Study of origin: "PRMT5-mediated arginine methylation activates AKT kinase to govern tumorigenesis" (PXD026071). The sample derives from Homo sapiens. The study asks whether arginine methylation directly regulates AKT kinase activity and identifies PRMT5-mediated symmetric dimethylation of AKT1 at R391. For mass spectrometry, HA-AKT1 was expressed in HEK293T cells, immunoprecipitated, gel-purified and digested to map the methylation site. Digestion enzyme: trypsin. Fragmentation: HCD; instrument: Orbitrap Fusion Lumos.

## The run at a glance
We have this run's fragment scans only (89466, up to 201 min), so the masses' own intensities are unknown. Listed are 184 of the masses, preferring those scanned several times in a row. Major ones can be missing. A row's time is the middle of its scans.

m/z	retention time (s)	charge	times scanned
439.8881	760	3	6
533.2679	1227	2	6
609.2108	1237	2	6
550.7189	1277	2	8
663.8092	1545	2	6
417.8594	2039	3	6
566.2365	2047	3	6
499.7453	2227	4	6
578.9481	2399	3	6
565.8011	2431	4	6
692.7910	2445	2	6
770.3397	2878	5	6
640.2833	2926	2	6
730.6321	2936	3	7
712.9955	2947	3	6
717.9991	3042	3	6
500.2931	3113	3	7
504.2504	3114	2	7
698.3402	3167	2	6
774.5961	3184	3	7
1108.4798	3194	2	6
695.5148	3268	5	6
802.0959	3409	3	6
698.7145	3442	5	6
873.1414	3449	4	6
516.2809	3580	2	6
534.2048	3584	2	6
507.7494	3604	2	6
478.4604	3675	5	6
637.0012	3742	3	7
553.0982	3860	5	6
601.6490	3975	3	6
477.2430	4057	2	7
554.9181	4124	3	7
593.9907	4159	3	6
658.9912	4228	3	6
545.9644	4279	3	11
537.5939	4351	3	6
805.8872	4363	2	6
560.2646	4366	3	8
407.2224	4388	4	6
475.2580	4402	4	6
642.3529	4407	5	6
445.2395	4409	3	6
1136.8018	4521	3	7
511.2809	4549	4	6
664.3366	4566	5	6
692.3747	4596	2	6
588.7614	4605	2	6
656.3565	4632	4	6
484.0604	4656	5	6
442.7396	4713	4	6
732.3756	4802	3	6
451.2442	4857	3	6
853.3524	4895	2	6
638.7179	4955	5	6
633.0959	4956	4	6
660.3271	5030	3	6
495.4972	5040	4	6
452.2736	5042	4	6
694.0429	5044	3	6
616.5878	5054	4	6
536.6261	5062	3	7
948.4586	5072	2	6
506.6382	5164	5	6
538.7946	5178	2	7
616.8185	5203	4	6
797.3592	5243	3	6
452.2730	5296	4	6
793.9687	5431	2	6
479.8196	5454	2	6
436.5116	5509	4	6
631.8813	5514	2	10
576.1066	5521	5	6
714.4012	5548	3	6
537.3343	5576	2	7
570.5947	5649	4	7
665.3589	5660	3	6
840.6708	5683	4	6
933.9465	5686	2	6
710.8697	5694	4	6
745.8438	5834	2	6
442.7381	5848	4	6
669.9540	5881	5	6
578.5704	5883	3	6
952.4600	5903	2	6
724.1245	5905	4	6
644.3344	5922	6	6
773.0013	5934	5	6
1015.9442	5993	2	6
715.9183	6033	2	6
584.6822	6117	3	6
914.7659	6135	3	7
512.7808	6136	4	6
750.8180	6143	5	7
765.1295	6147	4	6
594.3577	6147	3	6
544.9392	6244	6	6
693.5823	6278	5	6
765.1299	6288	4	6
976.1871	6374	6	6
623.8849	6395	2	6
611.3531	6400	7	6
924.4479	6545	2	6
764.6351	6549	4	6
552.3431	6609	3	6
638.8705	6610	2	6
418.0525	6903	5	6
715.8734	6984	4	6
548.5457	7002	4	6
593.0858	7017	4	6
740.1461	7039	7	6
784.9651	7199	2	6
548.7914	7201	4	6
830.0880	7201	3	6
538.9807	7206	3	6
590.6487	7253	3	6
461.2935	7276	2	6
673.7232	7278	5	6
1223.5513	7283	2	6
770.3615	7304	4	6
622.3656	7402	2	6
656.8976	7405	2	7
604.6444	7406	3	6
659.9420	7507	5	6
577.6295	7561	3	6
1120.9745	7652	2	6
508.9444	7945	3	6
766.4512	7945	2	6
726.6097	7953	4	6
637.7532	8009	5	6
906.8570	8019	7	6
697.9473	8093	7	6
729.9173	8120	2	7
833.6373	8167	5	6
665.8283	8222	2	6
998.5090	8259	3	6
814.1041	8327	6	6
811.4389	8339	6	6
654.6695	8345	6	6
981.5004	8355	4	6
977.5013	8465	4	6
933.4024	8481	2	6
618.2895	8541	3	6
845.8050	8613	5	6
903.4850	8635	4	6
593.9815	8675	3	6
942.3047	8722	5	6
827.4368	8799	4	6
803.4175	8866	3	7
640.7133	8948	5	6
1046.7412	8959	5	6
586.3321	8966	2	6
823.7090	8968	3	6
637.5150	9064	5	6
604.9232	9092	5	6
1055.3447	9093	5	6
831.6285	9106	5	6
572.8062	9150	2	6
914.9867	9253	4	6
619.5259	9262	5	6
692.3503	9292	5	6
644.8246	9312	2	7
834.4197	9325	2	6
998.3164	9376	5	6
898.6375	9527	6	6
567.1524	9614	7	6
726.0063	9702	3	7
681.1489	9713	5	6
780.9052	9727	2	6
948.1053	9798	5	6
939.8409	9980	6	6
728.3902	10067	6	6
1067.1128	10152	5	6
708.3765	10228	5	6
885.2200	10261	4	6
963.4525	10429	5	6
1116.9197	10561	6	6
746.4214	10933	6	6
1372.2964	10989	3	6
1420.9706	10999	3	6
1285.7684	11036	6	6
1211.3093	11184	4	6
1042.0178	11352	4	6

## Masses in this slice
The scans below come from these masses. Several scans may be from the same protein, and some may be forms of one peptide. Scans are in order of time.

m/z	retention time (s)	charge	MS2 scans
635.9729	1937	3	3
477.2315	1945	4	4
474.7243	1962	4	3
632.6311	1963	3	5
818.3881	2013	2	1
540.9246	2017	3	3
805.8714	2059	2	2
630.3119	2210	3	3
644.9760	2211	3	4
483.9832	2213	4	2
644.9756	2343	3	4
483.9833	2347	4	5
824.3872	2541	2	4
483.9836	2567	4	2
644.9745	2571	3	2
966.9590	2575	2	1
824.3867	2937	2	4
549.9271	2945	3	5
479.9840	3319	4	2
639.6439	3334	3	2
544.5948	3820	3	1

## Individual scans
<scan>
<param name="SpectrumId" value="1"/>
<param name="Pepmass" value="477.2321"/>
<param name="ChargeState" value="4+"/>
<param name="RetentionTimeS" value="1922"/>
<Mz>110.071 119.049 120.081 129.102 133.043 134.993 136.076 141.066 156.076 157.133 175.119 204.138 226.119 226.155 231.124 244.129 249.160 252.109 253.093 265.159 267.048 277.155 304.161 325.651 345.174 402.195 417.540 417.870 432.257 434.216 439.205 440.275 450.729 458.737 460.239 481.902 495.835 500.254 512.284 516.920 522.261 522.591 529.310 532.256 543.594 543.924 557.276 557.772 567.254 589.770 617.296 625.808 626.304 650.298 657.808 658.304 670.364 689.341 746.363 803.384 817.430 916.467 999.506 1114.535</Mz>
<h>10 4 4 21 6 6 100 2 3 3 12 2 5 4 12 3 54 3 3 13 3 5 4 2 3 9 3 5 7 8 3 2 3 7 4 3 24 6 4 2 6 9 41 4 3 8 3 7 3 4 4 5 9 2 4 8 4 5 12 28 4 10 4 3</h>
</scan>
Leading candidate: YIADKHN[Deamidated]M[Oxidation]LGGC[Carbamidomethyl]PKER
Certainty: 95%
Other contenders: none in contention
From: Glutathione S-transferase class-mu 26 kDa isozyme (P08515, Schistosoma japonicum)
Peaks accounted for: immonium H 110.071, immonium C(cam) 133.043, immonium Y 136.076, y1 175.119, int. PK 226.155, int. DK 244.129, a2 249.160, int. HN[Deamidated] 253.093, y4++ 265.159, b2 277.155, y2 304.161, y5++ 345.174, y7++ 402.195, y3 432.257, y11+++ 439.205, y8++ 458.737, y12+++ 481.902, y9-CH4SO++ 500.254, y4-NH3 512.284, y4 529.310, y9++ 532.256, y14+++ 543.924, y10-CH4SO++ 557.772, y10++ 589.770, y11-CH4SO++ 626.304, y11++ 658.304, y5 689.341, y6 746.363, y7 803.384, y8 916.467, y9-CH4SO 999.506, y10-CH4SO 1114.535

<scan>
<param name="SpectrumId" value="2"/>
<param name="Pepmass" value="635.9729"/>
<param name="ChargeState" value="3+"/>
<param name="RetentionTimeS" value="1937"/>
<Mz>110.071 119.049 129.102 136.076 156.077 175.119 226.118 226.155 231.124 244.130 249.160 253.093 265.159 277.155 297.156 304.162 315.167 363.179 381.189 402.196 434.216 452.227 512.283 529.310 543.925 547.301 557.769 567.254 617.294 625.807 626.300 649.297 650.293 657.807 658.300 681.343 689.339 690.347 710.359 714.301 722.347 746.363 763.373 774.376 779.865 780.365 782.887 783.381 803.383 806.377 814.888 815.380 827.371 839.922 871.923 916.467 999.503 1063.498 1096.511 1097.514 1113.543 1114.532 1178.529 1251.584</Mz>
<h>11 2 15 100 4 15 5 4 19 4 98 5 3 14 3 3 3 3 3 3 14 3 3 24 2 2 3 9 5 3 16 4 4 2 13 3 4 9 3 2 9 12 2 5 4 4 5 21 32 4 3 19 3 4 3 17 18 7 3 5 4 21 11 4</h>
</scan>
Same neutral mass as scan 1, at another charge and at about the same time. Recurring here: scan 1's y4++, y5, y6, y7, y7++, y8, y11++ and y14+++.
Leading candidate: YIADKHN[Deamidated]M[Oxidation]LGGC[Carbamidomethyl]PKER
Certainty: 99%
Other contenders: none in contention
From: Glutathione S-transferase class-mu 26 kDa isozyme (P08515, Schistosoma japonicum)
Peaks accounted for: immonium H 110.071, immonium Y 136.076, y1 175.119, int. PK 226.155, int. DK 244.130, a2 249.160, int. HN[Deamidated] 253.093, y4++ 265.159, b2 277.155, y2 304.162, int. ADK 315.167, int. DKH 381.189, y7++ 402.196, int. ADKH 452.227, y4-NH3 512.283, y4 529.310, y14+++ 543.925, y11-CH4SO++ 626.300, y11-H2O++ 649.297, y11++ 658.300, y5 689.339, y12-CH4SO++ 690.347, b6-H2O 710.359, y12++ 722.347, y6 746.363, y13++ 779.865, y13++ isotope 780.365, y14-CH4SO++ 783.381, y7 803.383, y14-H2O++ 806.377, y14++ 815.380, y15-CH4SO++ 839.922, y15++ 871.923, y8 916.467, y9-CH4SO 999.503, y9 1063.498, y10-CH4SO 1114.532, y10 1178.529, y11-CH4SO 1251.584

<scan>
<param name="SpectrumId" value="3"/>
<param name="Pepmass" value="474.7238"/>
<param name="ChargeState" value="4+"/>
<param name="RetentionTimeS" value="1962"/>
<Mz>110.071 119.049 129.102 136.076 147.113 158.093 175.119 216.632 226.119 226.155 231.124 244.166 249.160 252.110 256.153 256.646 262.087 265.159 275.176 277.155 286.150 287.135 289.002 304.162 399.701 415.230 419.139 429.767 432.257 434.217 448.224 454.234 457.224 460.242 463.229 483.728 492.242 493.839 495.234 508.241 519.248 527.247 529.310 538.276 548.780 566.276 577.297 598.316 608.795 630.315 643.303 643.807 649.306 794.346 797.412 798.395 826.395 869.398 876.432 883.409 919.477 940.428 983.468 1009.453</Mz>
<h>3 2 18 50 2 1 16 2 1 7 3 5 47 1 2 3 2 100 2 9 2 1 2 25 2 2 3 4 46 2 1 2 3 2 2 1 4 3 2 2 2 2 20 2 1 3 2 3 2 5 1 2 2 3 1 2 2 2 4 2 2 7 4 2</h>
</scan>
Against scan 2, the neutral mass is about 10.03 Da lighter. The peaks in common include that scan's b2, y1, y2, y4 and y4++.
Leading candidate: YIADKHNM[Oxidation]LGGC[Trioxidation]PKER
Certainty: 90%
Other contenders: none in contention
From: Glutathione S-transferase class-mu 26 kDa isozyme (P08515, Schistosoma japonicum)
Peaks accounted for: immonium H 110.071, immonium Y 136.076, y1-NH3 158.093, y1 175.119, y3++ 216.632, int. PK 226.155, a2 249.160, int. HN 252.110, y4-H2O++ 256.153, y4-NH3++ 256.646, int. NM[Oxidation] 262.087, y4++ 265.159, b2 277.155, y2-H2O 286.150, y2-NH3 287.135, y2 304.162, y3-NH3 415.230, y3 432.257, b8++ 495.234, y4 529.310, b11++ 608.795, y7 794.346

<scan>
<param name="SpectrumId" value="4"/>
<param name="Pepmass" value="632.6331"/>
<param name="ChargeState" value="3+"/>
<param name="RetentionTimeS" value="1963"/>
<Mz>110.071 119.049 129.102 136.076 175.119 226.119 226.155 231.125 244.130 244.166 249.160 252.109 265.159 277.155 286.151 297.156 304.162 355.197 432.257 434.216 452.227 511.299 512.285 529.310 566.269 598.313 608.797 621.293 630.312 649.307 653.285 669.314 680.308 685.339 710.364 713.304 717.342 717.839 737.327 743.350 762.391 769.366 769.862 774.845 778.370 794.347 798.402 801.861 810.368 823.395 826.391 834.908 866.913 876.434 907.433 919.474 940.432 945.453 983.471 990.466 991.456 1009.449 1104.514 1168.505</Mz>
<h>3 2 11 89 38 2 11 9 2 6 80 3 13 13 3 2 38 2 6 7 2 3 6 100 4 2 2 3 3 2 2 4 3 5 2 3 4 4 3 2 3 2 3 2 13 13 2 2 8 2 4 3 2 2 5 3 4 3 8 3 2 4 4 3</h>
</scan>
Same neutral mass as scan 3, in a different charge state and at about the same time. Shared peaks include that scan's b2, b11++, y1, y2, y3, y4, y4++ and y7.
Leading candidate: YIADKHNM[Oxidation]LGGC[Trioxidation]PKER
Certainty: 90%
Other contenders: none in contention
From: Glutathione S-transferase class-mu 26 kDa isozyme (P08515, Schistosoma japonicum)
Peaks accounted for: immonium H 110.071, immonium Y 136.076, y1 175.119, int. PK 226.155, int. DK 244.130, a2 249.160, int. HN 252.109, y4++ 265.159, b2 277.155, y2-H2O 286.151, y2 304.162, int. PKE 355.197, y3 432.257, int. ADKH 452.227, y4-H2O 511.299, y4-NH3 512.285, y4 529.310, b11++ 608.797, y11-CH4SO++ 621.293, y11++ 653.285, y5 680.308, y12-CH4SO++ 685.339, b6-H2O 710.364, y12++ 717.342, y12++ isotope 717.839, y6 737.327, y13++ 774.845, y14-CH4SO++ 778.370, y7 794.347, y14-NH3++ 801.861, y14++ 810.368, y15-CH4SO++ 834.908, y15++ 866.913, y8 907.433, y9-CH4SO 990.466, y10-CH4SO 1104.514, y10 1168.505

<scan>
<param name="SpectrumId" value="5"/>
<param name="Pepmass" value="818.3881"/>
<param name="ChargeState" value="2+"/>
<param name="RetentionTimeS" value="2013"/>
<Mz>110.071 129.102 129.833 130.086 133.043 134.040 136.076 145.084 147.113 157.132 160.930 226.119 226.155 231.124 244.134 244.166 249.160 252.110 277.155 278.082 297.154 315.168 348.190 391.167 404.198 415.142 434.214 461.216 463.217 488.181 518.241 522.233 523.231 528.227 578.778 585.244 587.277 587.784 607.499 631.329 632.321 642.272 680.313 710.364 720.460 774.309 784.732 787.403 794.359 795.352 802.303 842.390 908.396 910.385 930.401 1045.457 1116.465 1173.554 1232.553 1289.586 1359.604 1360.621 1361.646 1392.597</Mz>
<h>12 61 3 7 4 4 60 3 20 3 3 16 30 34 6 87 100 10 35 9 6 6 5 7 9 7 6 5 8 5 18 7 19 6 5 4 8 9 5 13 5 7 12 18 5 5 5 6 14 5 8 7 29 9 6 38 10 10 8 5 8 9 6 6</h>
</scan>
Against scan 4, this peptide measures about 260.12 Da lighter. The peaks in common include that scan's b2. Moved by the same mass, divided by the ion's charge: scan 4's y10 to 908.396 (y8 here), y11++ to 523.231 (y9++ here), y12++ to 587.277 (y10++ here), y14++ to 680.313 (y12++ here).
Leading candidate: YIADKHNM[Dioxidation]LGGC[Carbamidomethyl]PK
Certainty: 90%
Other contenders: none in contention
From: Glutathione S-transferase class-mu 26 kDa isozyme (P08515, Schistosoma japonicum)
Peaks accounted for: immonium H 110.071, y1-H2O 129.102, y1-NH3 130.086, immonium C(cam) 133.043, immonium Y 136.076, y1 147.113, y2-H2O 226.155, y2 244.166, a2 249.160, int. HN 252.110, b2 277.155, int. NM[Dioxidation] 278.082, int. ADK 315.168, b3 348.190, int. NM[Dioxidation]L 391.167, y3 404.198, int. HNM[Dioxidation] 415.142, y4 461.216, b4 463.217, y5 518.241, y9++ 523.231, int. HNM[Dioxidation]L 528.227, y10++ 587.277, y6 631.329, y12++ 680.313, b6-H2O 710.364, y7 794.359, y8 908.396, y9 1045.457, y10 1173.554, b11 1232.553, y12 1359.604, b12 1392.597

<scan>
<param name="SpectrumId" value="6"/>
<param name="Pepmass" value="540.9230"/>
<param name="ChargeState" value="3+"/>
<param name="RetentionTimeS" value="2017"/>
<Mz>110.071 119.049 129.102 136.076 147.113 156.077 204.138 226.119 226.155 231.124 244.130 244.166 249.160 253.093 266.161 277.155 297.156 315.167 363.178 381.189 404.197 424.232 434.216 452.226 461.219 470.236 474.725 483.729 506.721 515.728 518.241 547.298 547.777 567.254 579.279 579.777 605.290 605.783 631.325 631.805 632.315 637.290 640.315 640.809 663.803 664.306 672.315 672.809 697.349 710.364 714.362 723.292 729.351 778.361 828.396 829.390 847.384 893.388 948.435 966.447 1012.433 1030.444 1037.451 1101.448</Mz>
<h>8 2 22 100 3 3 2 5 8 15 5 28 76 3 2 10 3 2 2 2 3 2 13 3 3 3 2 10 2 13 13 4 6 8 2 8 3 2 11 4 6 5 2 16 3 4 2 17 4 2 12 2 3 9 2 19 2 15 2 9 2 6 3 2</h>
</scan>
Relative to scan 2, this peptide measures about 285.15 Da lighter. Recurring here: that scan's b2. Shifted by that mass: scan 2's y4 to 244.166 (y2 here), y5 to 404.197 (y3 here), y6 to 461.219 (y4 here), y7 to 518.241 (y5 here), y8 to 631.325 (y6 here).
Leading candidate: YIADKHN[Deamidated]M[Oxidation]LGGC[Carbamidomethyl]PK
Certainty: 99%
Other contenders: none in contention
From: Glutathione S-transferase class-mu 26 kDa isozyme (P08515, Schistosoma japonicum)
Peaks accounted for: immonium H 110.071, y1-H2O 129.102, immonium Y 136.076, y1 147.113, y2-H2O 226.155, int. DK 244.130, y2 244.166, a2 249.160, int. HN[Deamidated] 253.093, int. KH 266.161, b2 277.155, int. ADK 315.167, int. DKH 381.189, y3 404.197, int. ADKH 452.226, y4 461.219, y9-CH4SO++ 483.729, y9++ 515.728, y5 518.241, y10-CH4SO++ 547.777, y10++ 579.777, y11-CH4SO++ 605.290, y6 631.325, y11++ 637.290, y12-CH4SO++ 640.809, y12-H2O++ 663.803, y12-H2O++ isotope 664.306, y12++ 672.809, y13-CH4SO++ 697.349, b6-H2O 710.364, y7-CH4SO 714.362, y13++ 729.351, y7 778.361, y8-CH4SO 829.390, y8 893.388, y9-CH4SO 966.447, y9 1030.444

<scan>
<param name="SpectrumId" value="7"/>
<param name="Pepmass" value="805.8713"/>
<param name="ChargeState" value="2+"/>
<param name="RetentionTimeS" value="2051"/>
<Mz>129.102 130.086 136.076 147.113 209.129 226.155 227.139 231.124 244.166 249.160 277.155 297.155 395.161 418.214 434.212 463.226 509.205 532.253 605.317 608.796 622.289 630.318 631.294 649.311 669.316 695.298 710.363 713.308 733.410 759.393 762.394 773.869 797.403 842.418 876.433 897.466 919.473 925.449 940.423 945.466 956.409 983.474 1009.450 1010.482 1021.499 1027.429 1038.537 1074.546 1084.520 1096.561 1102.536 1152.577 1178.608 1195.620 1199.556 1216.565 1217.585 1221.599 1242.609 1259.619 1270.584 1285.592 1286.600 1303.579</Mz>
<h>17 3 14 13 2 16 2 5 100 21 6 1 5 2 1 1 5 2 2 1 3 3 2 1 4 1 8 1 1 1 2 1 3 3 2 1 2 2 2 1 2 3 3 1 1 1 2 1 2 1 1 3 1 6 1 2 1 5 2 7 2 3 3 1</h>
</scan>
Relative to scan 3, the neutral mass is about 285.14 Da lighter. Shared peaks include scan 3's b2 and b11++. Shifted by that mass: scan 3's y4 to 244.166 (y2 here), y7 to 509.205 (y5 here).
Leading candidate: YIADKHNM[Oxidation]LGGC[Trioxidation]PK
Certainty: 90%
Other contenders: none in contention
From: Glutathione S-transferase class-mu 26 kDa isozyme (P08515, Schistosoma japonicum)
Peaks accounted for: y1-H2O 129.102, y1-NH3 130.086, immonium Y 136.076, y1 147.113, y2-H2O 226.155, y2-NH3 227.139, y2 244.166, a2 249.160, b2 277.155, y3 395.161, b4 463.226, y5 509.205, b11++ 608.796, y6 622.289, b6-H2O 710.363, precursor-CH4SO++ 773.869, b7 842.418, b8-CH4SO 925.449, b9-CH4SO 1038.537, a9 1074.546, b9-H2O 1084.520, b9 1102.536, b11-CH4SO 1152.577, b11-NH3 1199.556, b11 1216.565, y12-CH4SO 1270.584, b12-CH4SO 1303.579

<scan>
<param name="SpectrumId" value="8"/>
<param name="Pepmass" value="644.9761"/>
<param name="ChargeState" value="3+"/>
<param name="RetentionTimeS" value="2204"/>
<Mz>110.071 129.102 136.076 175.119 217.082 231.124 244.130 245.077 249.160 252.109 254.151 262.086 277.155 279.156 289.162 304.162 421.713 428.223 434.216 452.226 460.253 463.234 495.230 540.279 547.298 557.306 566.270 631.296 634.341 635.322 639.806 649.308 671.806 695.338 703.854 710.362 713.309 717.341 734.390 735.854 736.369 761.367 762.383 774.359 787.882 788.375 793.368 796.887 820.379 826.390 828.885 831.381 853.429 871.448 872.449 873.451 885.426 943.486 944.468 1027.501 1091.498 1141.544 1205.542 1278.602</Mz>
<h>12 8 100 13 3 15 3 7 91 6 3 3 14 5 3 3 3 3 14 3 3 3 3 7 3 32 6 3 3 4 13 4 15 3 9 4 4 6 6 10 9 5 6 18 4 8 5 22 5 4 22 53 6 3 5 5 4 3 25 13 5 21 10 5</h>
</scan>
Compared with scan 1, this peptide measures about 27.01 Da heavier. The peaks in common include that scan's b2, y1 and y2. Shifted by that mass, divided by the ion's charge: that scan's y11++ to 671.806.
Leading candidate: YIADKHNM[Oxidation]LGGC[Carbamidomethyl]PK[Formyl]ER
Certainty: 90%
Other contenders: none in contention
From: Glutathione S-transferase class-mu 26 kDa isozyme (P08515, Schistosoma japonicum)
Peaks accounted for: immonium H 110.071, immonium Y 136.076, y1 175.119, int. DK 244.130, a2 249.160, int. HN 252.109, int. PK[Formyl] 254.151, int. NM[Oxidation] 262.086, b2 277.155, y4++ 279.156, y2 304.162, b7++ 421.713, int. ADKH 452.226, y3 460.253, b8++ 495.230, y4-NH3 540.279, y4 557.306, y11-CH4SO++ 639.806, y11++ 671.806, y12-CH4SO++ 703.854, b6-H2O 710.362, y5 717.341, y12++ 735.854, y13-CH4SO++ 761.367, y6 774.359, y13++ 793.368, y14-CH4SO++ 796.887, y14-NH3++ 820.379, y14++ 828.885, y7 831.381, y15-CH4SO++ 853.429, y15++ 885.426, y8 944.468, y9-CH4SO 1027.501, y9 1091.498, b10-H2O 1141.544, y10 1205.542, y11-CH4SO 1278.602

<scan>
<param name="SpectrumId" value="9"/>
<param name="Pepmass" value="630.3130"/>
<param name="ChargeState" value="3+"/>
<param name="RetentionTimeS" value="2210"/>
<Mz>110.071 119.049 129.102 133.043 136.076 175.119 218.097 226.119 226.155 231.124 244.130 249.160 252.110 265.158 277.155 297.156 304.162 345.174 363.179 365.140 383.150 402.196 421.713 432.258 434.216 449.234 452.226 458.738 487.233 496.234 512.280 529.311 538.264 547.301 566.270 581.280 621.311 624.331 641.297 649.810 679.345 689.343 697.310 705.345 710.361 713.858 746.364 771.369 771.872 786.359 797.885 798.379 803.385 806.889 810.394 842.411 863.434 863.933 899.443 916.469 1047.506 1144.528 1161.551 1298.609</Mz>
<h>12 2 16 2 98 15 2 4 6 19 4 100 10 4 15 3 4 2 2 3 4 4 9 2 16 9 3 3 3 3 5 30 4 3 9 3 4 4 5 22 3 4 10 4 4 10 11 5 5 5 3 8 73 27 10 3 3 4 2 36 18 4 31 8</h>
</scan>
Relative to scan 3, the neutral mass is about 6.95 Da lighter. Shared peaks include that scan's b2, y1, y2, y3, y4 and y4++.
Leading candidate: YIADKHNMLGGC[Carbamidomethyl]PKER
Certainty: 99%
Other contenders: none in contention
From: Glutathione S-transferase class-mu 26 kDa isozyme (P08515, Schistosoma japonicum)
Peaks accounted for: immonium H 110.071, immonium C(cam) 133.043, immonium Y 136.076, y1 175.119, int. PK 226.155, int. DK 244.130, a2 249.160, int. HN 252.110, y4++ 265.158, b2 277.155, y2 304.162, y5++ 345.174, int. HNM 383.150, y7++ 402.196, b7++ 421.713, y3 432.258, int. ADKH 452.226, y8++ 458.738, b8++ 487.233, int. HNML 496.234, y4-NH3 512.280, y4 529.311, y14+++ 538.264, y10++ 581.280, y11-NH3++ 641.297, y11++ 649.810, y5 689.343, y12-NH3++ 705.345, b6-H2O 710.361, y12++ 713.858, y6 746.364, y13++ 771.369, y13++ isotope 771.872, y7-NH3 786.359, y14-H2O++ 797.885, y14-NH3++ 798.379, y7 803.385, y14++ 806.889, b7 842.411, y15++ 863.434, y15++ isotope 863.933, y8-NH3 899.443, y8 916.469, y9 1047.506, y10-NH3 1144.528, y10 1161.551, y11 1298.609

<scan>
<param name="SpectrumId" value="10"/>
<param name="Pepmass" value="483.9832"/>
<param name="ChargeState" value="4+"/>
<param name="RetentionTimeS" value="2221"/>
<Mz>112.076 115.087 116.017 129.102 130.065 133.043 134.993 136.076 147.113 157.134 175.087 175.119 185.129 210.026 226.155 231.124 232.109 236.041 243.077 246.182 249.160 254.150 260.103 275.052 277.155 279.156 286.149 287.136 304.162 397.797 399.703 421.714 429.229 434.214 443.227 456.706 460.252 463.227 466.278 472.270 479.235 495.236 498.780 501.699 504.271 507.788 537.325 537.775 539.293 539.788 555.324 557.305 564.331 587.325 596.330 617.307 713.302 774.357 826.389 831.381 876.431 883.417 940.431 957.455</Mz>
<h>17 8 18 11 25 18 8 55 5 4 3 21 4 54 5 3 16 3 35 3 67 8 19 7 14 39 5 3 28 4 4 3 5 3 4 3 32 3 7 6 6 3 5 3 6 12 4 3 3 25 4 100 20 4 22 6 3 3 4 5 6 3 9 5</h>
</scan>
The same neutral mass as scan 8, in a different charge state and at about the same time. Recurring here: scan 8's b7++, y1, y2, y3, y4, y4++, y6 and y7.
Leading candidate: YIADKHNM[Oxidation]LGGC[Carbamidomethyl]PK[Formyl]ER
Certainty: 90%
Other contenders: none in contention
From: Glutathione S-transferase class-mu 26 kDa isozyme (P08515, Schistosoma japonicum)
Peaks accounted for: immonium C(cam) 133.043, immonium Y 136.076, int. IA-CO 157.134, y1 175.119, int. IA 185.129, int. PK[Formyl]-CO 226.155, a2 249.160, int. PK[Formyl] 254.150, b2 277.155, y4++ 279.156, y2-H2O 286.149, y2-NH3 287.136, y2 304.162, b7++ 421.714, y3-NH3 443.227, y3 460.252, int. DKHN 495.236, y4-H2O 539.293, y4 557.305, y6 774.357, y7 831.381

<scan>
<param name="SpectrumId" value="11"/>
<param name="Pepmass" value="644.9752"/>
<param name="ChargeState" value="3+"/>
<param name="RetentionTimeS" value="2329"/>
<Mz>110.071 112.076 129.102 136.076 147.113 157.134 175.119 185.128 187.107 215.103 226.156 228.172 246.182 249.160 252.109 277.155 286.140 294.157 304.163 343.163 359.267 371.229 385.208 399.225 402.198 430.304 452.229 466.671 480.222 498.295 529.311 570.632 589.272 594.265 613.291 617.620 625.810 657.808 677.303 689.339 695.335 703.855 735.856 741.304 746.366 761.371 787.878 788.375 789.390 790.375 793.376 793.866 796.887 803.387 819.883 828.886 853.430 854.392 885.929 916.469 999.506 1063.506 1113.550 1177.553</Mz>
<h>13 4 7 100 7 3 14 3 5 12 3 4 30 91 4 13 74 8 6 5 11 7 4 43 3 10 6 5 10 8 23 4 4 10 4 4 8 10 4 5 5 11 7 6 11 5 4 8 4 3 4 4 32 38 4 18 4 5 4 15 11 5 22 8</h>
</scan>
Same neutral mass as scan 10, at another charge, but 2 min later. A modification may sit on another residue here, which would move the fragments between the two sites. Recurring here: that scan's b2, y1 and y2.
Leading candidate: YIADK[Formyl]HNM[Oxidation]LGGC[Carbamidomethyl]PKER
Certainty: 90%
Other contenders: none in contention
From: Glutathione S-transferase class-mu 26 kDa isozyme (P08515, Schistosoma japonicum)
Peaks accounted for: immonium H 110.071, immonium Y 136.076, int. IA-CO 157.134, y1 175.119, int. IA 185.128, int. PK 226.156, a2 249.160, int. HN 252.109, b2 277.155, int. K[Formyl]H 294.157, y2 304.163, int. ADK[Formyl] 343.163, y7++ 402.198, int. ADK[Formyl]H 480.222, y4 529.311, y10++ 589.272, y11-CH4SO++ 625.810, y11++ 657.808, y5 689.339, y12-CH4SO++ 703.855, y12++ 735.856, y6 746.366, y13-CH4SO++ 761.371, y13++ 793.376, y14-CH4SO++ 796.887, y7 803.387, y14-H2O++ 819.883, y14++ 828.886, y8 916.469, y9-CH4SO 999.506, y9 1063.506, y10-CH4SO 1113.550, y10 1177.553

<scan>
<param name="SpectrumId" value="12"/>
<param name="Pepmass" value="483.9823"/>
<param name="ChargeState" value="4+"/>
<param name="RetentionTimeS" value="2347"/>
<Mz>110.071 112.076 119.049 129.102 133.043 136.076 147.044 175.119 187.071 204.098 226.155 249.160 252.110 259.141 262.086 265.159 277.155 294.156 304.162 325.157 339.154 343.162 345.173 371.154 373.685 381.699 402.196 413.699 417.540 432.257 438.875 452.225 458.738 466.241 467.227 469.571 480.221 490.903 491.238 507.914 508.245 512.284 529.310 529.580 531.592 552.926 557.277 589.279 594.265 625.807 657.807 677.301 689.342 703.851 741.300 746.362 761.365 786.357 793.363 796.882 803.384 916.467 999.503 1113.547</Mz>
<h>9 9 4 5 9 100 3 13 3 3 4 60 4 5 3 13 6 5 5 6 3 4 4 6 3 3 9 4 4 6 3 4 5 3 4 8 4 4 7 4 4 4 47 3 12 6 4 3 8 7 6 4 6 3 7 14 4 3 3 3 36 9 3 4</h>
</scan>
Same precursor as scan 10, but 2 min later. A modification may sit on another residue here, which would move the fragments between the two sites. Recurring here: scan 10's b2, y1 and y2.
Leading candidate: YIADK[Formyl]HNM[Oxidation]LGGC[Carbamidomethyl]PKER
Certainty: 85%
Other contenders: something else (15%)
From: Glutathione S-transferase class-mu 26 kDa isozyme (P08515, Schistosoma japonicum)
Peaks accounted for: immonium H 110.071, immonium C(cam) 133.043, immonium Y 136.076, y1 175.119, int. AD 187.071, int. PK 226.155, a2 249.160, int. HN 252.110, int. NM[Oxidation] 262.086, y4++ 265.159, b2 277.155, int. K[Formyl]H 294.156, y2 304.162, int. ADK[Formyl] 343.162, y5++ 345.173, y6++ 373.685, y7++ 402.196, y3 432.257, y11+++ 438.875, y8++ 458.738, int. ADK[Formyl]H 480.221, y12+++ 490.903, y12+++ isotope 491.238, y4-NH3 512.284, y4 529.310, y14+++ 552.926, y10-CH4SO++ 557.277, y10++ 589.279, y11-CH4SO++ 625.807, y11++ 657.807, y5 689.342, y6 746.362, y13-CH4SO++ 761.365, y7-NH3 786.357, y13++ 793.363, y7 803.384, y8 916.467, y9-CH4SO 999.503, y10-CH4SO 1113.547

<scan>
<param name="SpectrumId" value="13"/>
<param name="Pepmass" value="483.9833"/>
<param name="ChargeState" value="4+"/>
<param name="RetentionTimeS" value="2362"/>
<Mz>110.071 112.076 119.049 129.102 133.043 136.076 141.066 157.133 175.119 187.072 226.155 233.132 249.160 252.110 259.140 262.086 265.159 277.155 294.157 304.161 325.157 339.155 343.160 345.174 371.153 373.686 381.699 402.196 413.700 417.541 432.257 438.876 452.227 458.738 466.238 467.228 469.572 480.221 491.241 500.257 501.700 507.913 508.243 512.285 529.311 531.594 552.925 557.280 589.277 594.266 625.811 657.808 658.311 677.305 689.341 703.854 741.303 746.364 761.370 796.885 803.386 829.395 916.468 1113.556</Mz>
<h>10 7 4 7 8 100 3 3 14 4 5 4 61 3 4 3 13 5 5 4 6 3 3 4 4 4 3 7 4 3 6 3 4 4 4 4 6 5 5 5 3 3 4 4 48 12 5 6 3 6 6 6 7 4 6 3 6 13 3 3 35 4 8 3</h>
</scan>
Same neutral mass as scan 11, at another charge. Shared peaks include scan 11's y4, y5, y6, y7, y7++, y8, y10++ and y11++.
Leading candidate: YIADK[Formyl]HNM[Oxidation]LGGC[Carbamidomethyl]PKER
Certainty: 65%
Other contenders: [Formyl]-YIADKHNM[Oxidation]LGGC[Carbamidomethyl]PKER (25%)
These differ only in where the modification sits.
From: Glutathione S-transferase class-mu 26 kDa isozyme (P08515, Schistosoma japonicum)
Fragments explained for the leading candidate: immonium H 110.071, immonium C(cam) 133.043, immonium Y 136.076, y1 175.119, int. AD 187.072, int. PK 226.155, a2 249.160, int. HN 252.110, int. NM[Oxidation] 262.086, y4++ 265.159, b2 277.155, int. K[Formyl]H 294.157, y2 304.161, int. ADK[Formyl] 343.160, y5++ 345.174, y6++ 373.686, y7++ 402.196, y3 432.257, y11+++ 438.876, y8++ 458.738, int. ADK[Formyl]H 480.221, y4-NH3 512.285, y4 529.311, y14+++ 552.925, y10-CH4SO++ 557.280, y10++ 589.277, y11-CH4SO++ 625.811, y11++ 657.808, y11++ isotope 658.311, y5 689.341, y6 746.364, y7 803.386, y8 916.468, y10-CH4SO 1113.556

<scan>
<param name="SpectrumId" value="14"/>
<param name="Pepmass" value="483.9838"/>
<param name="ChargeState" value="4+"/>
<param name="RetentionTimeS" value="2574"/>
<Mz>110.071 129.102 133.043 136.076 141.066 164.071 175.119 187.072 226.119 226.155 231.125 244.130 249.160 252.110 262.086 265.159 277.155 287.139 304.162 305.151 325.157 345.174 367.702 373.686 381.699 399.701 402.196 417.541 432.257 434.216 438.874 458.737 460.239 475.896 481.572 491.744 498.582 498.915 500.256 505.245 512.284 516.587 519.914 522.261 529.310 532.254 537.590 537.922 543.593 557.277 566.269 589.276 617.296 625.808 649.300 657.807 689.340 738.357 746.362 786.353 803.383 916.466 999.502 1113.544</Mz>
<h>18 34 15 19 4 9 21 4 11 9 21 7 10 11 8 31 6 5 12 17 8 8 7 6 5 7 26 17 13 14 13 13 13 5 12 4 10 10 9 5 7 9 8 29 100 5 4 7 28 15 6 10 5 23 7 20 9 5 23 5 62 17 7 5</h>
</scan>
Leading candidate: YIADK[Formyl]HNM[Oxidation]LGGC[Carbamidomethyl]PKER
Certainty: 50%
Other contenders: [Formyl]-YIADKHNM[Oxidation]LGGC[Carbamidomethyl]PKER (35%); something else (15%)
These differ only in where the modification sits.
From: Glutathione S-transferase class-mu 26 kDa isozyme (P08515, Schistosoma japonicum)
Fragments explained for the leading candidate: immonium H 110.071, immonium C(cam) 133.043, immonium Y 136.076, y1 175.119, int. AD 187.072, int. PK 226.155, a2 249.160, int. HN 252.110, int. NM[Oxidation] 262.086, y4++ 265.159, b2 277.155, y2 304.162, y5++ 345.174, y6++ 373.686, y7++ 402.196, y3 432.257, y11+++ 438.874, y8++ 458.737, y9-CH4SO++ 500.256, y4-NH3 512.284, y4 529.310, y9++ 532.254, y10-CH4SO++ 557.277, y10++ 589.276, y11-CH4SO++ 625.808, y11-NH3++ 649.300, y11++ 657.807, y5 689.340, b6-H2O 738.357, y6 746.362, y7-NH3 786.353, y7 803.383, y8 916.466, y9-CH4SO 999.502, y10-CH4SO 1113.544

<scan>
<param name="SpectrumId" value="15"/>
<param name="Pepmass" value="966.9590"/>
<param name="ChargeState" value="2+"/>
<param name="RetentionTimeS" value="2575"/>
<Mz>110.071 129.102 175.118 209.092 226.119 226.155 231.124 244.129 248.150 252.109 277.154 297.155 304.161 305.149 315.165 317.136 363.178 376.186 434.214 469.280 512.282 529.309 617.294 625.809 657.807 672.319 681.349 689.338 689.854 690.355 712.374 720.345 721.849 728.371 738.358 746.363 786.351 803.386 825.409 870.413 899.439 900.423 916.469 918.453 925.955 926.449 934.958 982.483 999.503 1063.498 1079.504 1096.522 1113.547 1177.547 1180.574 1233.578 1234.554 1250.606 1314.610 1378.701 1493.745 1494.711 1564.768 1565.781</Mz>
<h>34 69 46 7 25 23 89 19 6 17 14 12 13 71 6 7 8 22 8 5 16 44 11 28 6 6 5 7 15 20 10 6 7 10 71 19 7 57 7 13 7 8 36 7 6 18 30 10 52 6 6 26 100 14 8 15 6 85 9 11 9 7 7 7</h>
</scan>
Same neutral mass as scan 11, at another charge, but 4 min later. A modification may sit on another residue here, which would move the fragments between the two sites. The peaks in common include scan 11's y4, y5, y6, y7, y8, y9, y10 and y11++.
Leading candidate: [Formyl]-YIADKHNM[Oxidation]LGGC[Carbamidomethyl]PKER
Certainty: 90%
Other contenders: none in contention
From: Glutathione S-transferase class-mu 26 kDa isozyme (P08515, Schistosoma japonicum)
Peaks accounted for: immonium H 110.071, y1 175.118, a2 277.154, y2 304.161, b2 305.149, int. ADK 315.165, b3 376.186, y4-NH3 512.282, y4 529.309, y11-CH4SO++ 625.809, y11++ 657.807, y5-NH3 672.319, y5 689.338, y12-CH4SO++ 689.854, y12-CH4SO++ isotope 690.355, y12++ 721.849, b6-H2O 738.358, y6 746.363, y7-NH3 786.351, y7 803.386, b7 870.413, y8-NH3 899.439, y8 916.469, precursor-CH4SO++ 934.958, y9-CH4SO 999.503, y9 1063.498, y10-CH4SO 1113.547, y10 1177.547, b11-CH4SO 1180.574, y11-CH4SO 1250.606, y11 1314.610, y12-CH4SO 1378.701, y14-CH4SO 1564.768, y14-CH4SO isotope 1565.781

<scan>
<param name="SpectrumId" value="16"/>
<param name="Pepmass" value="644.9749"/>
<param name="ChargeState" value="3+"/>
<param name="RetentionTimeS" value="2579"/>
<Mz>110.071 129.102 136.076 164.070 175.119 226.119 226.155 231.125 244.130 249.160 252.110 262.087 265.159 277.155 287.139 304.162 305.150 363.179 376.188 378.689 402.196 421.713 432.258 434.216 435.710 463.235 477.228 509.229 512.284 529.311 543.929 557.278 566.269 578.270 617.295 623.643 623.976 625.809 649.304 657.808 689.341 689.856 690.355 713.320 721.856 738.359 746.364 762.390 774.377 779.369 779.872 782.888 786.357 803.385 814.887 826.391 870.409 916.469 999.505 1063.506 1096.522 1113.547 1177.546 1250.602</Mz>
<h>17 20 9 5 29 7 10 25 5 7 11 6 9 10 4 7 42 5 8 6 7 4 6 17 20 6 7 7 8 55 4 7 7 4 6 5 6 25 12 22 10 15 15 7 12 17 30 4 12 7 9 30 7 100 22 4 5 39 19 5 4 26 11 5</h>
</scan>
The same neutral mass as scan 15, at another charge and at about the same time. The peaks in common include scan 15's y5, y6, y7, y8, y9, y10, y11++ and y12++.
Leading candidate: [Formyl]-YIADKHNM[Oxidation]LGGC[Carbamidomethyl]PKER
Certainty: 85%
Other contenders: something else (15%)
From: Glutathione S-transferase class-mu 26 kDa isozyme (P08515, Schistosoma japonicum)
Peaks accounted for: immonium H 110.071, immonium Y 136.076, a1 164.070, y1 175.119, int. PK 226.155, int. DK 244.130, int. HN 252.110, int. NM[Oxidation] 262.087, y4++ 265.159, a2 277.155, b2-H2O 287.139, y2 304.162, b2 305.150, b3 376.188, b6++ 378.689, y7++ 402.196, y3 432.258, b7++ 435.710, b8++ 509.229, y4-NH3 512.284, y4 529.311, precursor-CH4SO+++ 623.643, precursor-CH4SO+++ isotope 623.976, y11-CH4SO++ 625.809, y11++ 657.808, y5 689.341, y12-CH4SO++ 689.856, y12-CH4SO++ isotope 690.355, y12++ 721.856, b6-H2O 738.359, y6 746.364, y13++ 779.369, y13++ isotope 779.872, y14-CH4SO++ 782.888, y7-NH3 786.357, y7 803.385, y14++ 814.887, b7 870.409, y8 916.469, y9-CH4SO 999.505, y9 1063.506, y10-CH4SO 1113.547, y10 1177.546, y11-CH4SO 1250.602

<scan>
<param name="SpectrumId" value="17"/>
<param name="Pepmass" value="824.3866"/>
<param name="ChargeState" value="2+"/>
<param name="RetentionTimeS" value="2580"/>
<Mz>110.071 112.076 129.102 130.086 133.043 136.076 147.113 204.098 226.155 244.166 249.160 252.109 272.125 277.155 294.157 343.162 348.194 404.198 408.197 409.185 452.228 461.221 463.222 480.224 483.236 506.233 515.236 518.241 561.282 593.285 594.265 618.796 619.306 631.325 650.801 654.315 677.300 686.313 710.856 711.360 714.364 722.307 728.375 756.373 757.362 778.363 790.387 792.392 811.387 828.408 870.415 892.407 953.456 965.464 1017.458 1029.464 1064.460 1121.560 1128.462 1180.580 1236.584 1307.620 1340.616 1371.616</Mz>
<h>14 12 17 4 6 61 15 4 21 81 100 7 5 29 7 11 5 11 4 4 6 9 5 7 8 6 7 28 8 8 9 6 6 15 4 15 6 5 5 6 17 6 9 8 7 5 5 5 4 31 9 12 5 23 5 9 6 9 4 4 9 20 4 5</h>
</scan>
Relative to scan 12, this peptide measures about 285.14 Da lighter. Recurring here: scan 12's b2. Moved by the same mass: scan 12's y3 to 147.113 (y1 here), y4 to 244.166 (y2 here), y5 to 404.198 (y3 here), y6 to 461.221 (y4 here), y7 to 518.241 (y5 here).
Leading candidate: YIADK[Formyl]HNM[Oxidation]LGGC[Carbamidomethyl]PK
Certainty: 90%
Other contenders: none in contention
From: Glutathione S-transferase class-mu 26 kDa isozyme (P08515, Schistosoma japonicum)
Peaks accounted for: immonium H 110.071, y1-H2O 129.102, y1-NH3 130.086, immonium C(cam) 133.043, immonium Y 136.076, y1 147.113, y2-H2O 226.155, y2 244.166, a2 249.160, int. HN 252.109, int. DK[Formyl] 272.125, b2 277.155, int. K[Formyl]H 294.157, int. ADK[Formyl] 343.162, b3 348.194, y3 404.198, int. DK[Formyl]H 409.185, y4 461.221, b4 463.222, int. ADK[Formyl]H 480.224, y9-CH4SO++ 483.236, y9++ 515.236, y5 518.241, y10-CH4SO++ 561.282, y10++ 593.285, y11-CH4SO++ 618.796, b5 619.306, y6 631.325, y11++ 650.801, y12-CH4SO++ 654.315, y12++ 686.313, y7-CH4SO 714.364, a6 728.375, b6 756.373, y7 778.363, precursor-CH4SO++ 792.392, y8-CH4SO 828.408, b7 870.415, y8 892.407, b8-CH4SO 953.456, y9-CH4SO 965.464, b8 1017.458, y9 1029.464, y10-CH4SO 1121.560, b11-CH4SO 1180.580, y11-CH4SO 1236.584, y12-CH4SO 1307.620, b12-CH4SO 1340.616, y12 1371.616

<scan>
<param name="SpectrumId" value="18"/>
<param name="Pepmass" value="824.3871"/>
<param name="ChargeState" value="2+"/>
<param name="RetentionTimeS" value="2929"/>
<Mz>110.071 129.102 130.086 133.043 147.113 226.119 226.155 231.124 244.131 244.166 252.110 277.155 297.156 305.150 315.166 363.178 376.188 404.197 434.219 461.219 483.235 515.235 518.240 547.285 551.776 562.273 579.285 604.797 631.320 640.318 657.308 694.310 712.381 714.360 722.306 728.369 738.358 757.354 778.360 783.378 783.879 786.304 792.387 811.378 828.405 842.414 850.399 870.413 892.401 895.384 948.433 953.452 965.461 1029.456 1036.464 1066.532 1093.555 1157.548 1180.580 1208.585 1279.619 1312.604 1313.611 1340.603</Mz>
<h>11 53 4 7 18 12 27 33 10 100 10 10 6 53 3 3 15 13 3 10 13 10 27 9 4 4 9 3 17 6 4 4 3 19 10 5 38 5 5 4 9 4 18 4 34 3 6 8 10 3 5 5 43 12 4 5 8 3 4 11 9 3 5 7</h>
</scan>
The same precursor as scan 17, but 6 min later. A modification may sit on another residue here, which would move the fragments between the two sites. Recurring here: scan 17's y3, y4, y5, y6, y7, y8, y9 and y9++.
Leading candidate: [Formyl]-YIADKHNM[Oxidation]LGGC[Carbamidomethyl]PK
Certainty: 90%
Other contenders: none in contention
From: Glutathione S-transferase class-mu 26 kDa isozyme (P08515, Schistosoma japonicum)
Peaks accounted for: immonium H 110.071, y1-H2O 129.102, y1-NH3 130.086, immonium C(cam) 133.043, y1 147.113, y2-H2O 226.155, int. DK 244.131, y2 244.166, int. HN 252.110, a2 277.155, b2 305.150, int. ADK 315.166, b3 376.188, y3 404.197, y4 461.219, y9-CH4SO++ 483.235, y9++ 515.235, y5 518.240, y10-CH4SO++ 547.285, y10++ 579.285, y6 631.320, y7-CH4SO 714.360, b6-H2O 738.358, y7 778.360, precursor-CH4SO++ 792.387, y8-CH4SO 828.405, a7 842.414, b7 870.413, y8 892.401, b8-CH4SO 953.452, y9-CH4SO 965.461, y9 1029.456, b9-CH4SO 1066.532, y10-CH4SO 1093.555, y10 1157.548, b11-CH4SO 1180.580, y11-CH4SO 1208.585, y12-CH4SO 1279.619, b12-CH4SO 1340.603

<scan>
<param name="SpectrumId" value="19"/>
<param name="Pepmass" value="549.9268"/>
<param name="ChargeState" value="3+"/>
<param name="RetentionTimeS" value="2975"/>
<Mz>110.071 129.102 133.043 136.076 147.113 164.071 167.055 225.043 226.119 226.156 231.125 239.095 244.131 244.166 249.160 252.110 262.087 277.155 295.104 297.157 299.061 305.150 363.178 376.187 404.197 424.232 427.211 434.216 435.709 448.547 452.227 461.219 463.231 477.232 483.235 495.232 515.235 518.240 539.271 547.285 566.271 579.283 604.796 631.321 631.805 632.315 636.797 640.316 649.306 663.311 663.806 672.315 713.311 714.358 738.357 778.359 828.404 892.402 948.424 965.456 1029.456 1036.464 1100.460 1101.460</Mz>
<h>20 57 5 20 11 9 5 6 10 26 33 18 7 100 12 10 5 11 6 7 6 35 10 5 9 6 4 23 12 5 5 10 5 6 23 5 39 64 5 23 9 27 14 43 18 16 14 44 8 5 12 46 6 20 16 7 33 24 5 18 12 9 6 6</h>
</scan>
Same neutral mass as scan 17, in a different charge state, but 7 min later. A modification may sit on another residue here, which would move the fragments between the two sites. Shared peaks include scan 17's y3, y4, y5, y6, y7, y8, y9 and y9++.
Leading candidate: [Formyl]-YIADKHNM[Oxidation]LGGC[Carbamidomethyl]PK
Certainty: 75%
Other contenders: something else (25%)
From: Glutathione S-transferase class-mu 26 kDa isozyme (P08515, Schistosoma japonicum), if the peptide is right
Peaks accounted for: immonium H 110.071, y1-H2O 129.102, immonium C(cam) 133.043, immonium Y 136.076, y1 147.113, a1 164.071, y2-H2O 226.156, int. DK 244.131, y2 244.166, int. HN 252.110, int. NM[Oxidation] 262.087, a2 277.155, b2 305.150, b3 376.187, y3 404.197, b7++ 435.709, y12+++ 448.547, int. ADKH 452.227, y4 461.219, y9-CH4SO++ 483.235, int. DKHN 495.232, y9++ 515.235, y5 518.240, y10-CH4SO++ 547.285, y10++ 579.283, y11-CH4SO++ 604.796, y6 631.321, y11++ 636.797, y12-CH4SO++ 640.316, y12-H2O++ 663.311, y12-NH3++ 663.806, y12++ 672.315, y7-CH4SO 714.358, b6-H2O 738.357, y7 778.359, y8-CH4SO 828.404, y8 892.402, y9 1029.456

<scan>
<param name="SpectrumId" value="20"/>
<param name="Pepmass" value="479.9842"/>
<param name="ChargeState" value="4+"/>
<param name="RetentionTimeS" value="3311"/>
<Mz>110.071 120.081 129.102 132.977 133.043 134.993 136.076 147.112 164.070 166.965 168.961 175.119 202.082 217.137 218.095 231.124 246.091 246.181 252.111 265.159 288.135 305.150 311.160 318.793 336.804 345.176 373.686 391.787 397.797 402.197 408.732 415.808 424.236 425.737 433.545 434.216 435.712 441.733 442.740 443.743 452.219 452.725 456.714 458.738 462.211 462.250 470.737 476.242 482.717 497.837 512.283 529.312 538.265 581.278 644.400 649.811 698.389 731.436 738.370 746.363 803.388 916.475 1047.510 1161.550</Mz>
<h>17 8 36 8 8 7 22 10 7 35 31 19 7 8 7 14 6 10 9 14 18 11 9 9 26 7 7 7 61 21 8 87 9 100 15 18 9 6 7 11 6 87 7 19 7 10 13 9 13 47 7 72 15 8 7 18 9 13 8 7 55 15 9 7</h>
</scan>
Against scan 12, the neutral mass is about 15.99 Da lighter. Recurring here: scan 12's y4++, y5++, y6, y6++, y7, y7++, y8 and y8++. Shifted by that mass, divided by the ion's charge: scan 12's y10++ to 581.278, y11++ to 649.811, y11+++ to 433.545.
Leading candidate: [Formyl]-YIADKHNMLGGC[Carbamidomethyl]PKER
Certainty: 75%
Other contenders: something else (25%)
From: Glutathione S-transferase class-mu 26 kDa isozyme (P08515, Schistosoma japonicum), if the peptide is right
Peaks accounted for: immonium H 110.071, immonium C(cam) 133.043, immonium Y 136.076, a1 164.070, y1 175.119, y4++ 265.159, b2 305.150, y5++ 345.176, y6++ 373.686, y7++ 402.197, y11+++ 433.545, b7++ 435.712, y8++ 458.738, y12+++ 476.242, y4-NH3 512.283, y4 529.312, y14+++ 538.265, y10++ 581.278, y11++ 649.811, b6-H2O 738.370, y6 746.363, y7 803.388, y8 916.475, y9 1047.510, y10 1161.550

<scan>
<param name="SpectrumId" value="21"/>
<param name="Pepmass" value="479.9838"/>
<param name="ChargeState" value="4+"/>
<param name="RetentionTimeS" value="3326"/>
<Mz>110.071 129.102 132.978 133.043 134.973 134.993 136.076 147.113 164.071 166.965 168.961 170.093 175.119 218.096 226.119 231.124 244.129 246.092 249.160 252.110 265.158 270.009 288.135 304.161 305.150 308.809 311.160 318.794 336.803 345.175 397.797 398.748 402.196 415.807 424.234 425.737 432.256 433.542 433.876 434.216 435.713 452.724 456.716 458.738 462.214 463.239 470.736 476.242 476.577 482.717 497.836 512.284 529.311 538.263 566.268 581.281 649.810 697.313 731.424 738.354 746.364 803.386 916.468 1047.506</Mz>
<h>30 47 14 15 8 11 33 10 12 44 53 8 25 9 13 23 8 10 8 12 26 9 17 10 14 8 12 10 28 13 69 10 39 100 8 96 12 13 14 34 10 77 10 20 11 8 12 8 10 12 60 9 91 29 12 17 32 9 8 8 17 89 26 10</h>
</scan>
Compared with scan 12, the neutral mass is about 15.99 Da lighter. Shared peaks include that scan's y4, y4++, y5++, y6, y7, y7++, y8 and y8++. Shifted by that mass, divided by the ion's charge: that scan's y10++ to 581.281, y11++ to 649.810, y11+++ to 433.542.
Leading candidate: [Formyl]-YIADKHNMLGGC[Carbamidomethyl]PKER
Certainty: 75%
Other contenders: something else (25%)
From: Glutathione S-transferase class-mu 26 kDa isozyme (P08515, Schistosoma japonicum), if the peptide is right
Peaks accounted for: immonium H 110.071, immonium C(cam) 133.043, immonium Y 136.076, a1 164.071, y1 175.119, y4++ 265.158, y2 304.161, b2 305.150, y5++ 345.175, y7++ 402.196, y3 432.256, y11+++ 433.542, y11+++ isotope 433.876, b7++ 435.713, y8++ 458.738, y12+++ 476.242, y12+++ isotope 476.577, y4-NH3 512.284, y4 529.311, y14+++ 538.263, y10++ 581.281, y11++ 649.810, b6-H2O 738.354, y6 746.364, y7 803.386, y8 916.468, y9 1047.506

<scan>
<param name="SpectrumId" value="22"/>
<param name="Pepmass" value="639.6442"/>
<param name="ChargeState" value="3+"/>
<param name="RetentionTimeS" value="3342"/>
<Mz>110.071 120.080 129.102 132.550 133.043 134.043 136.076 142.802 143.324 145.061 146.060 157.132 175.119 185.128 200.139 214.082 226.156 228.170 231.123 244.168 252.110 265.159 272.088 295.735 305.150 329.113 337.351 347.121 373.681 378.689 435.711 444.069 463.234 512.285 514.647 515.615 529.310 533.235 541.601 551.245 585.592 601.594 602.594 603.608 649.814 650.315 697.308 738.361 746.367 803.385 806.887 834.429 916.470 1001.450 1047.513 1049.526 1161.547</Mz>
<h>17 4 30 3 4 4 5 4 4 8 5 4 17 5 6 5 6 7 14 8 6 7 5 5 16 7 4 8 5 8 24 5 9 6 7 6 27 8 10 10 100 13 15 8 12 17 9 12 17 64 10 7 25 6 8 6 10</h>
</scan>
Compared with scan 12, this peptide measures about 15.99 Da lighter. Shared peaks include that scan's y1, y4, y4++, y6, y6++, y7 and y8. Moved by the same mass, divided by the ion's charge: scan 12's y11++ to 649.814.
Leading candidate: [Formyl]-YIADKHNMLGGC[Carbamidomethyl]PKER
Certainty: 85%
Other contenders: something else (15%)
From: Glutathione S-transferase class-mu 26 kDa isozyme (P08515, Schistosoma japonicum)
Peaks accounted for: immonium H 110.071, immonium C(cam) 133.043, immonium Y 136.076, int. IA-CO 157.132, y1 175.119, int. IA 185.128, int. PK 226.156, int. HN 252.110, y4++ 265.159, b2 305.150, y6++ 373.681, b6++ 378.689, b7++ 435.711, y4-NH3 512.285, y4 529.310, y11++ 649.814, y11++ isotope 650.315, b6-H2O 738.361, y6 746.367, y7 803.385, y14++ 806.887, y8 916.470, b8 1001.450, y9 1047.513, y10 1161.547

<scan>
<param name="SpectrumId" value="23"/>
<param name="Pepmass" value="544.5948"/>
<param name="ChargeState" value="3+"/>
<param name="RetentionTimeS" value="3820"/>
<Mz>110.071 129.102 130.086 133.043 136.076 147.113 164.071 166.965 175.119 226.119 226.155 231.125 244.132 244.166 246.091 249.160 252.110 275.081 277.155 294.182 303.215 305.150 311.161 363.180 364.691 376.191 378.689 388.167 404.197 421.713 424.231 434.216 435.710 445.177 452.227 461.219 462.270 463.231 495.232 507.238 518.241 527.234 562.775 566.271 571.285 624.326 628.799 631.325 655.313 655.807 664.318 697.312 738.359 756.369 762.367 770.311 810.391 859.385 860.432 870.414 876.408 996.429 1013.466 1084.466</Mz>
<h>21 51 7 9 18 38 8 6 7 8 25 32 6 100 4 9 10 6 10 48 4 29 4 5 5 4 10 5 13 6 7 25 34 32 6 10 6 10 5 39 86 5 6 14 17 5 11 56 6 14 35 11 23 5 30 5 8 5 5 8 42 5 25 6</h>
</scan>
Relative to scan 17, this peptide measures about 16.00 Da lighter. The peaks in common include scan 17's b6, b7, y1, y2, y3, y4, y5 and y6. Shifted by that mass, divided by the ion's charge: that scan's y7 to 762.367, y8 to 876.408, y9 to 1013.466, y9++ to 507.238.
Leading candidate: [Formyl]-YIADKHNMLGGC[Carbamidomethyl]PK
Certainty: 90%
Other contenders: none in contention
From: Glutathione S-transferase class-mu 26 kDa isozyme (P08515, Schistosoma japonicum)
Peaks accounted for: immonium H 110.071, y1-H2O 129.102, y1-NH3 130.086, immonium C(cam) 133.043, immonium Y 136.076, y1 147.113, a1 164.071, y2-H2O 226.155, int. DK 244.132, y2 244.166, int. NM 246.091, int. HN 252.110, int. GGC[Carbamidomethyl] 275.081, a2 277.155, b2 305.150, b3 376.191, b6++ 378.689, int. LGGC[Carbamidomethyl] 388.167, y3 404.197, b7++ 435.710, int. ADKH 452.227, y4 461.219, int. DKHN 495.232, y9++ 507.238, y5 518.241, y10-NH3++ 562.775, y10++ 571.285, y11++ 628.799, y6 631.325, y12-H2O++ 655.313, y12-NH3++ 655.807, y12++ 664.318, b6-H2O 738.359, b6 756.369, y7 762.367, y8-NH3 859.385, b7 870.414, y8 876.408, y9 1013.466

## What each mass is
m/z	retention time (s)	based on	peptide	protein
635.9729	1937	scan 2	YIADKHN[Deamidated]M[Oxidation]LGGC[Carbamidomethyl]PKER	Glutathione S-transferase class-mu 26 kDa isozyme (P08515)
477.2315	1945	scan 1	YIADKHN[Deamidated]M[Oxidation]LGGC[Carbamidomethyl]PKER	Glutathione S-transferase class-mu 26 kDa isozyme (P08515)
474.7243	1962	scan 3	YIADKHNM[Oxidation]LGGC[Trioxidation]PKER	Glutathione S-transferase class-mu 26 kDa isozyme (P08515)
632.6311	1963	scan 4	YIADKHNM[Oxidation]LGGC[Trioxidation]PKER	Glutathione S-transferase class-mu 26 kDa isozyme (P08515)
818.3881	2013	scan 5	YIADKHNM[Dioxidation]LGGC[Carbamidomethyl]PK	Glutathione S-transferase class-mu 26 kDa isozyme (P08515)
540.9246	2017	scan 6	YIADKHN[Deamidated]M[Oxidation]LGGC[Carbamidomethyl]PK	Glutathione S-transferase class-mu 26 kDa isozyme (P08515)
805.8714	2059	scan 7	YIADKHNM[Oxidation]LGGC[Trioxidation]PK	Glutathione S-transferase class-mu 26 kDa isozyme (P08515)
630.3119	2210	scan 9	YIADKHNMLGGC[Carbamidomethyl]PKER	Glutathione S-transferase class-mu 26 kDa isozyme (P08515)
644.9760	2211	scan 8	YIADKHNM[Oxidation]LGGC[Carbamidomethyl]PK[Formyl]ER	Glutathione S-transferase class-mu 26 kDa isozyme (P08515)
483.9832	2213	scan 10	YIADKHNM[Oxidation]LGGC[Carbamidomethyl]PK[Formyl]ER	Glutathione S-transferase class-mu 26 kDa isozyme (P08515)
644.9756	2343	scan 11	YIADK[Formyl]HNM[Oxidation]LGGC[Carbamidomethyl]PKER	Glutathione S-transferase class-mu 26 kDa isozyme (P08515)
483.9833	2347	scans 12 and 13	YIADK[Formyl]HNM[Oxidation]LGGC[Carbamidomethyl]PKER	Glutathione S-transferase class-mu 26 kDa isozyme (P08515)
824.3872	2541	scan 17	YIADK[Formyl]HNM[Oxidation]LGGC[Carbamidomethyl]PK	Glutathione S-transferase class-mu 26 kDa isozyme (P08515)
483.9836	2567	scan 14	YIADK[Formyl]HNM[Oxidation]LGGC[Carbamidomethyl]PKER (site uncertain)	Glutathione S-transferase class-mu 26 kDa isozyme (P08515)
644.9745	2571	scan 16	[Formyl]-YIADKHNM[Oxidation]LGGC[Carbamidomethyl]PKER	Glutathione S-transferase class-mu 26 kDa isozyme (P08515)
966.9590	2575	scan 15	[Formyl]-YIADKHNM[Oxidation]LGGC[Carbamidomethyl]PKER	Glutathione S-transferase class-mu 26 kDa isozyme (P08515)
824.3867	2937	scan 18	[Formyl]-YIADKHNM[Oxidation]LGGC[Carbamidomethyl]PK	Glutathione S-transferase class-mu 26 kDa isozyme (P08515)
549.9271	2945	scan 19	[Formyl]-YIADKHNM[Oxidation]LGGC[Carbamidomethyl]PK (uncertain)	Glutathione S-transferase class-mu 26 kDa isozyme (P08515), if the peptide is right
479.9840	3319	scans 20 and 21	[Formyl]-YIADKHNMLGGC[Carbamidomethyl]PKER (uncertain)	Glutathione S-transferase class-mu 26 kDa isozyme (P08515), if the peptide is right
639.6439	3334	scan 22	[Formyl]-YIADKHNMLGGC[Carbamidomethyl]PKER	Glutathione S-transferase class-mu 26 kDa isozyme (P08515)
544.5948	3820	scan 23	[Formyl]-YIADKHNMLGGC[Carbamidomethyl]PK	Glutathione S-transferase class-mu 26 kDa isozyme (P08515)

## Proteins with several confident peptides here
- Scans 1, 2, 3, 4, 5, 6, 7, 8, 9, 10, 11, 12, 13, 14, 15, 16, 17, 18, 22 and 23: 2 peptides of Glutathione S-transferase class-mu 26 kDa isozyme (P08515, Schistosoma japonicum). These scans cover residues 74-89 of its 218 residues. Scans 19, 20 and 21 may belong here too.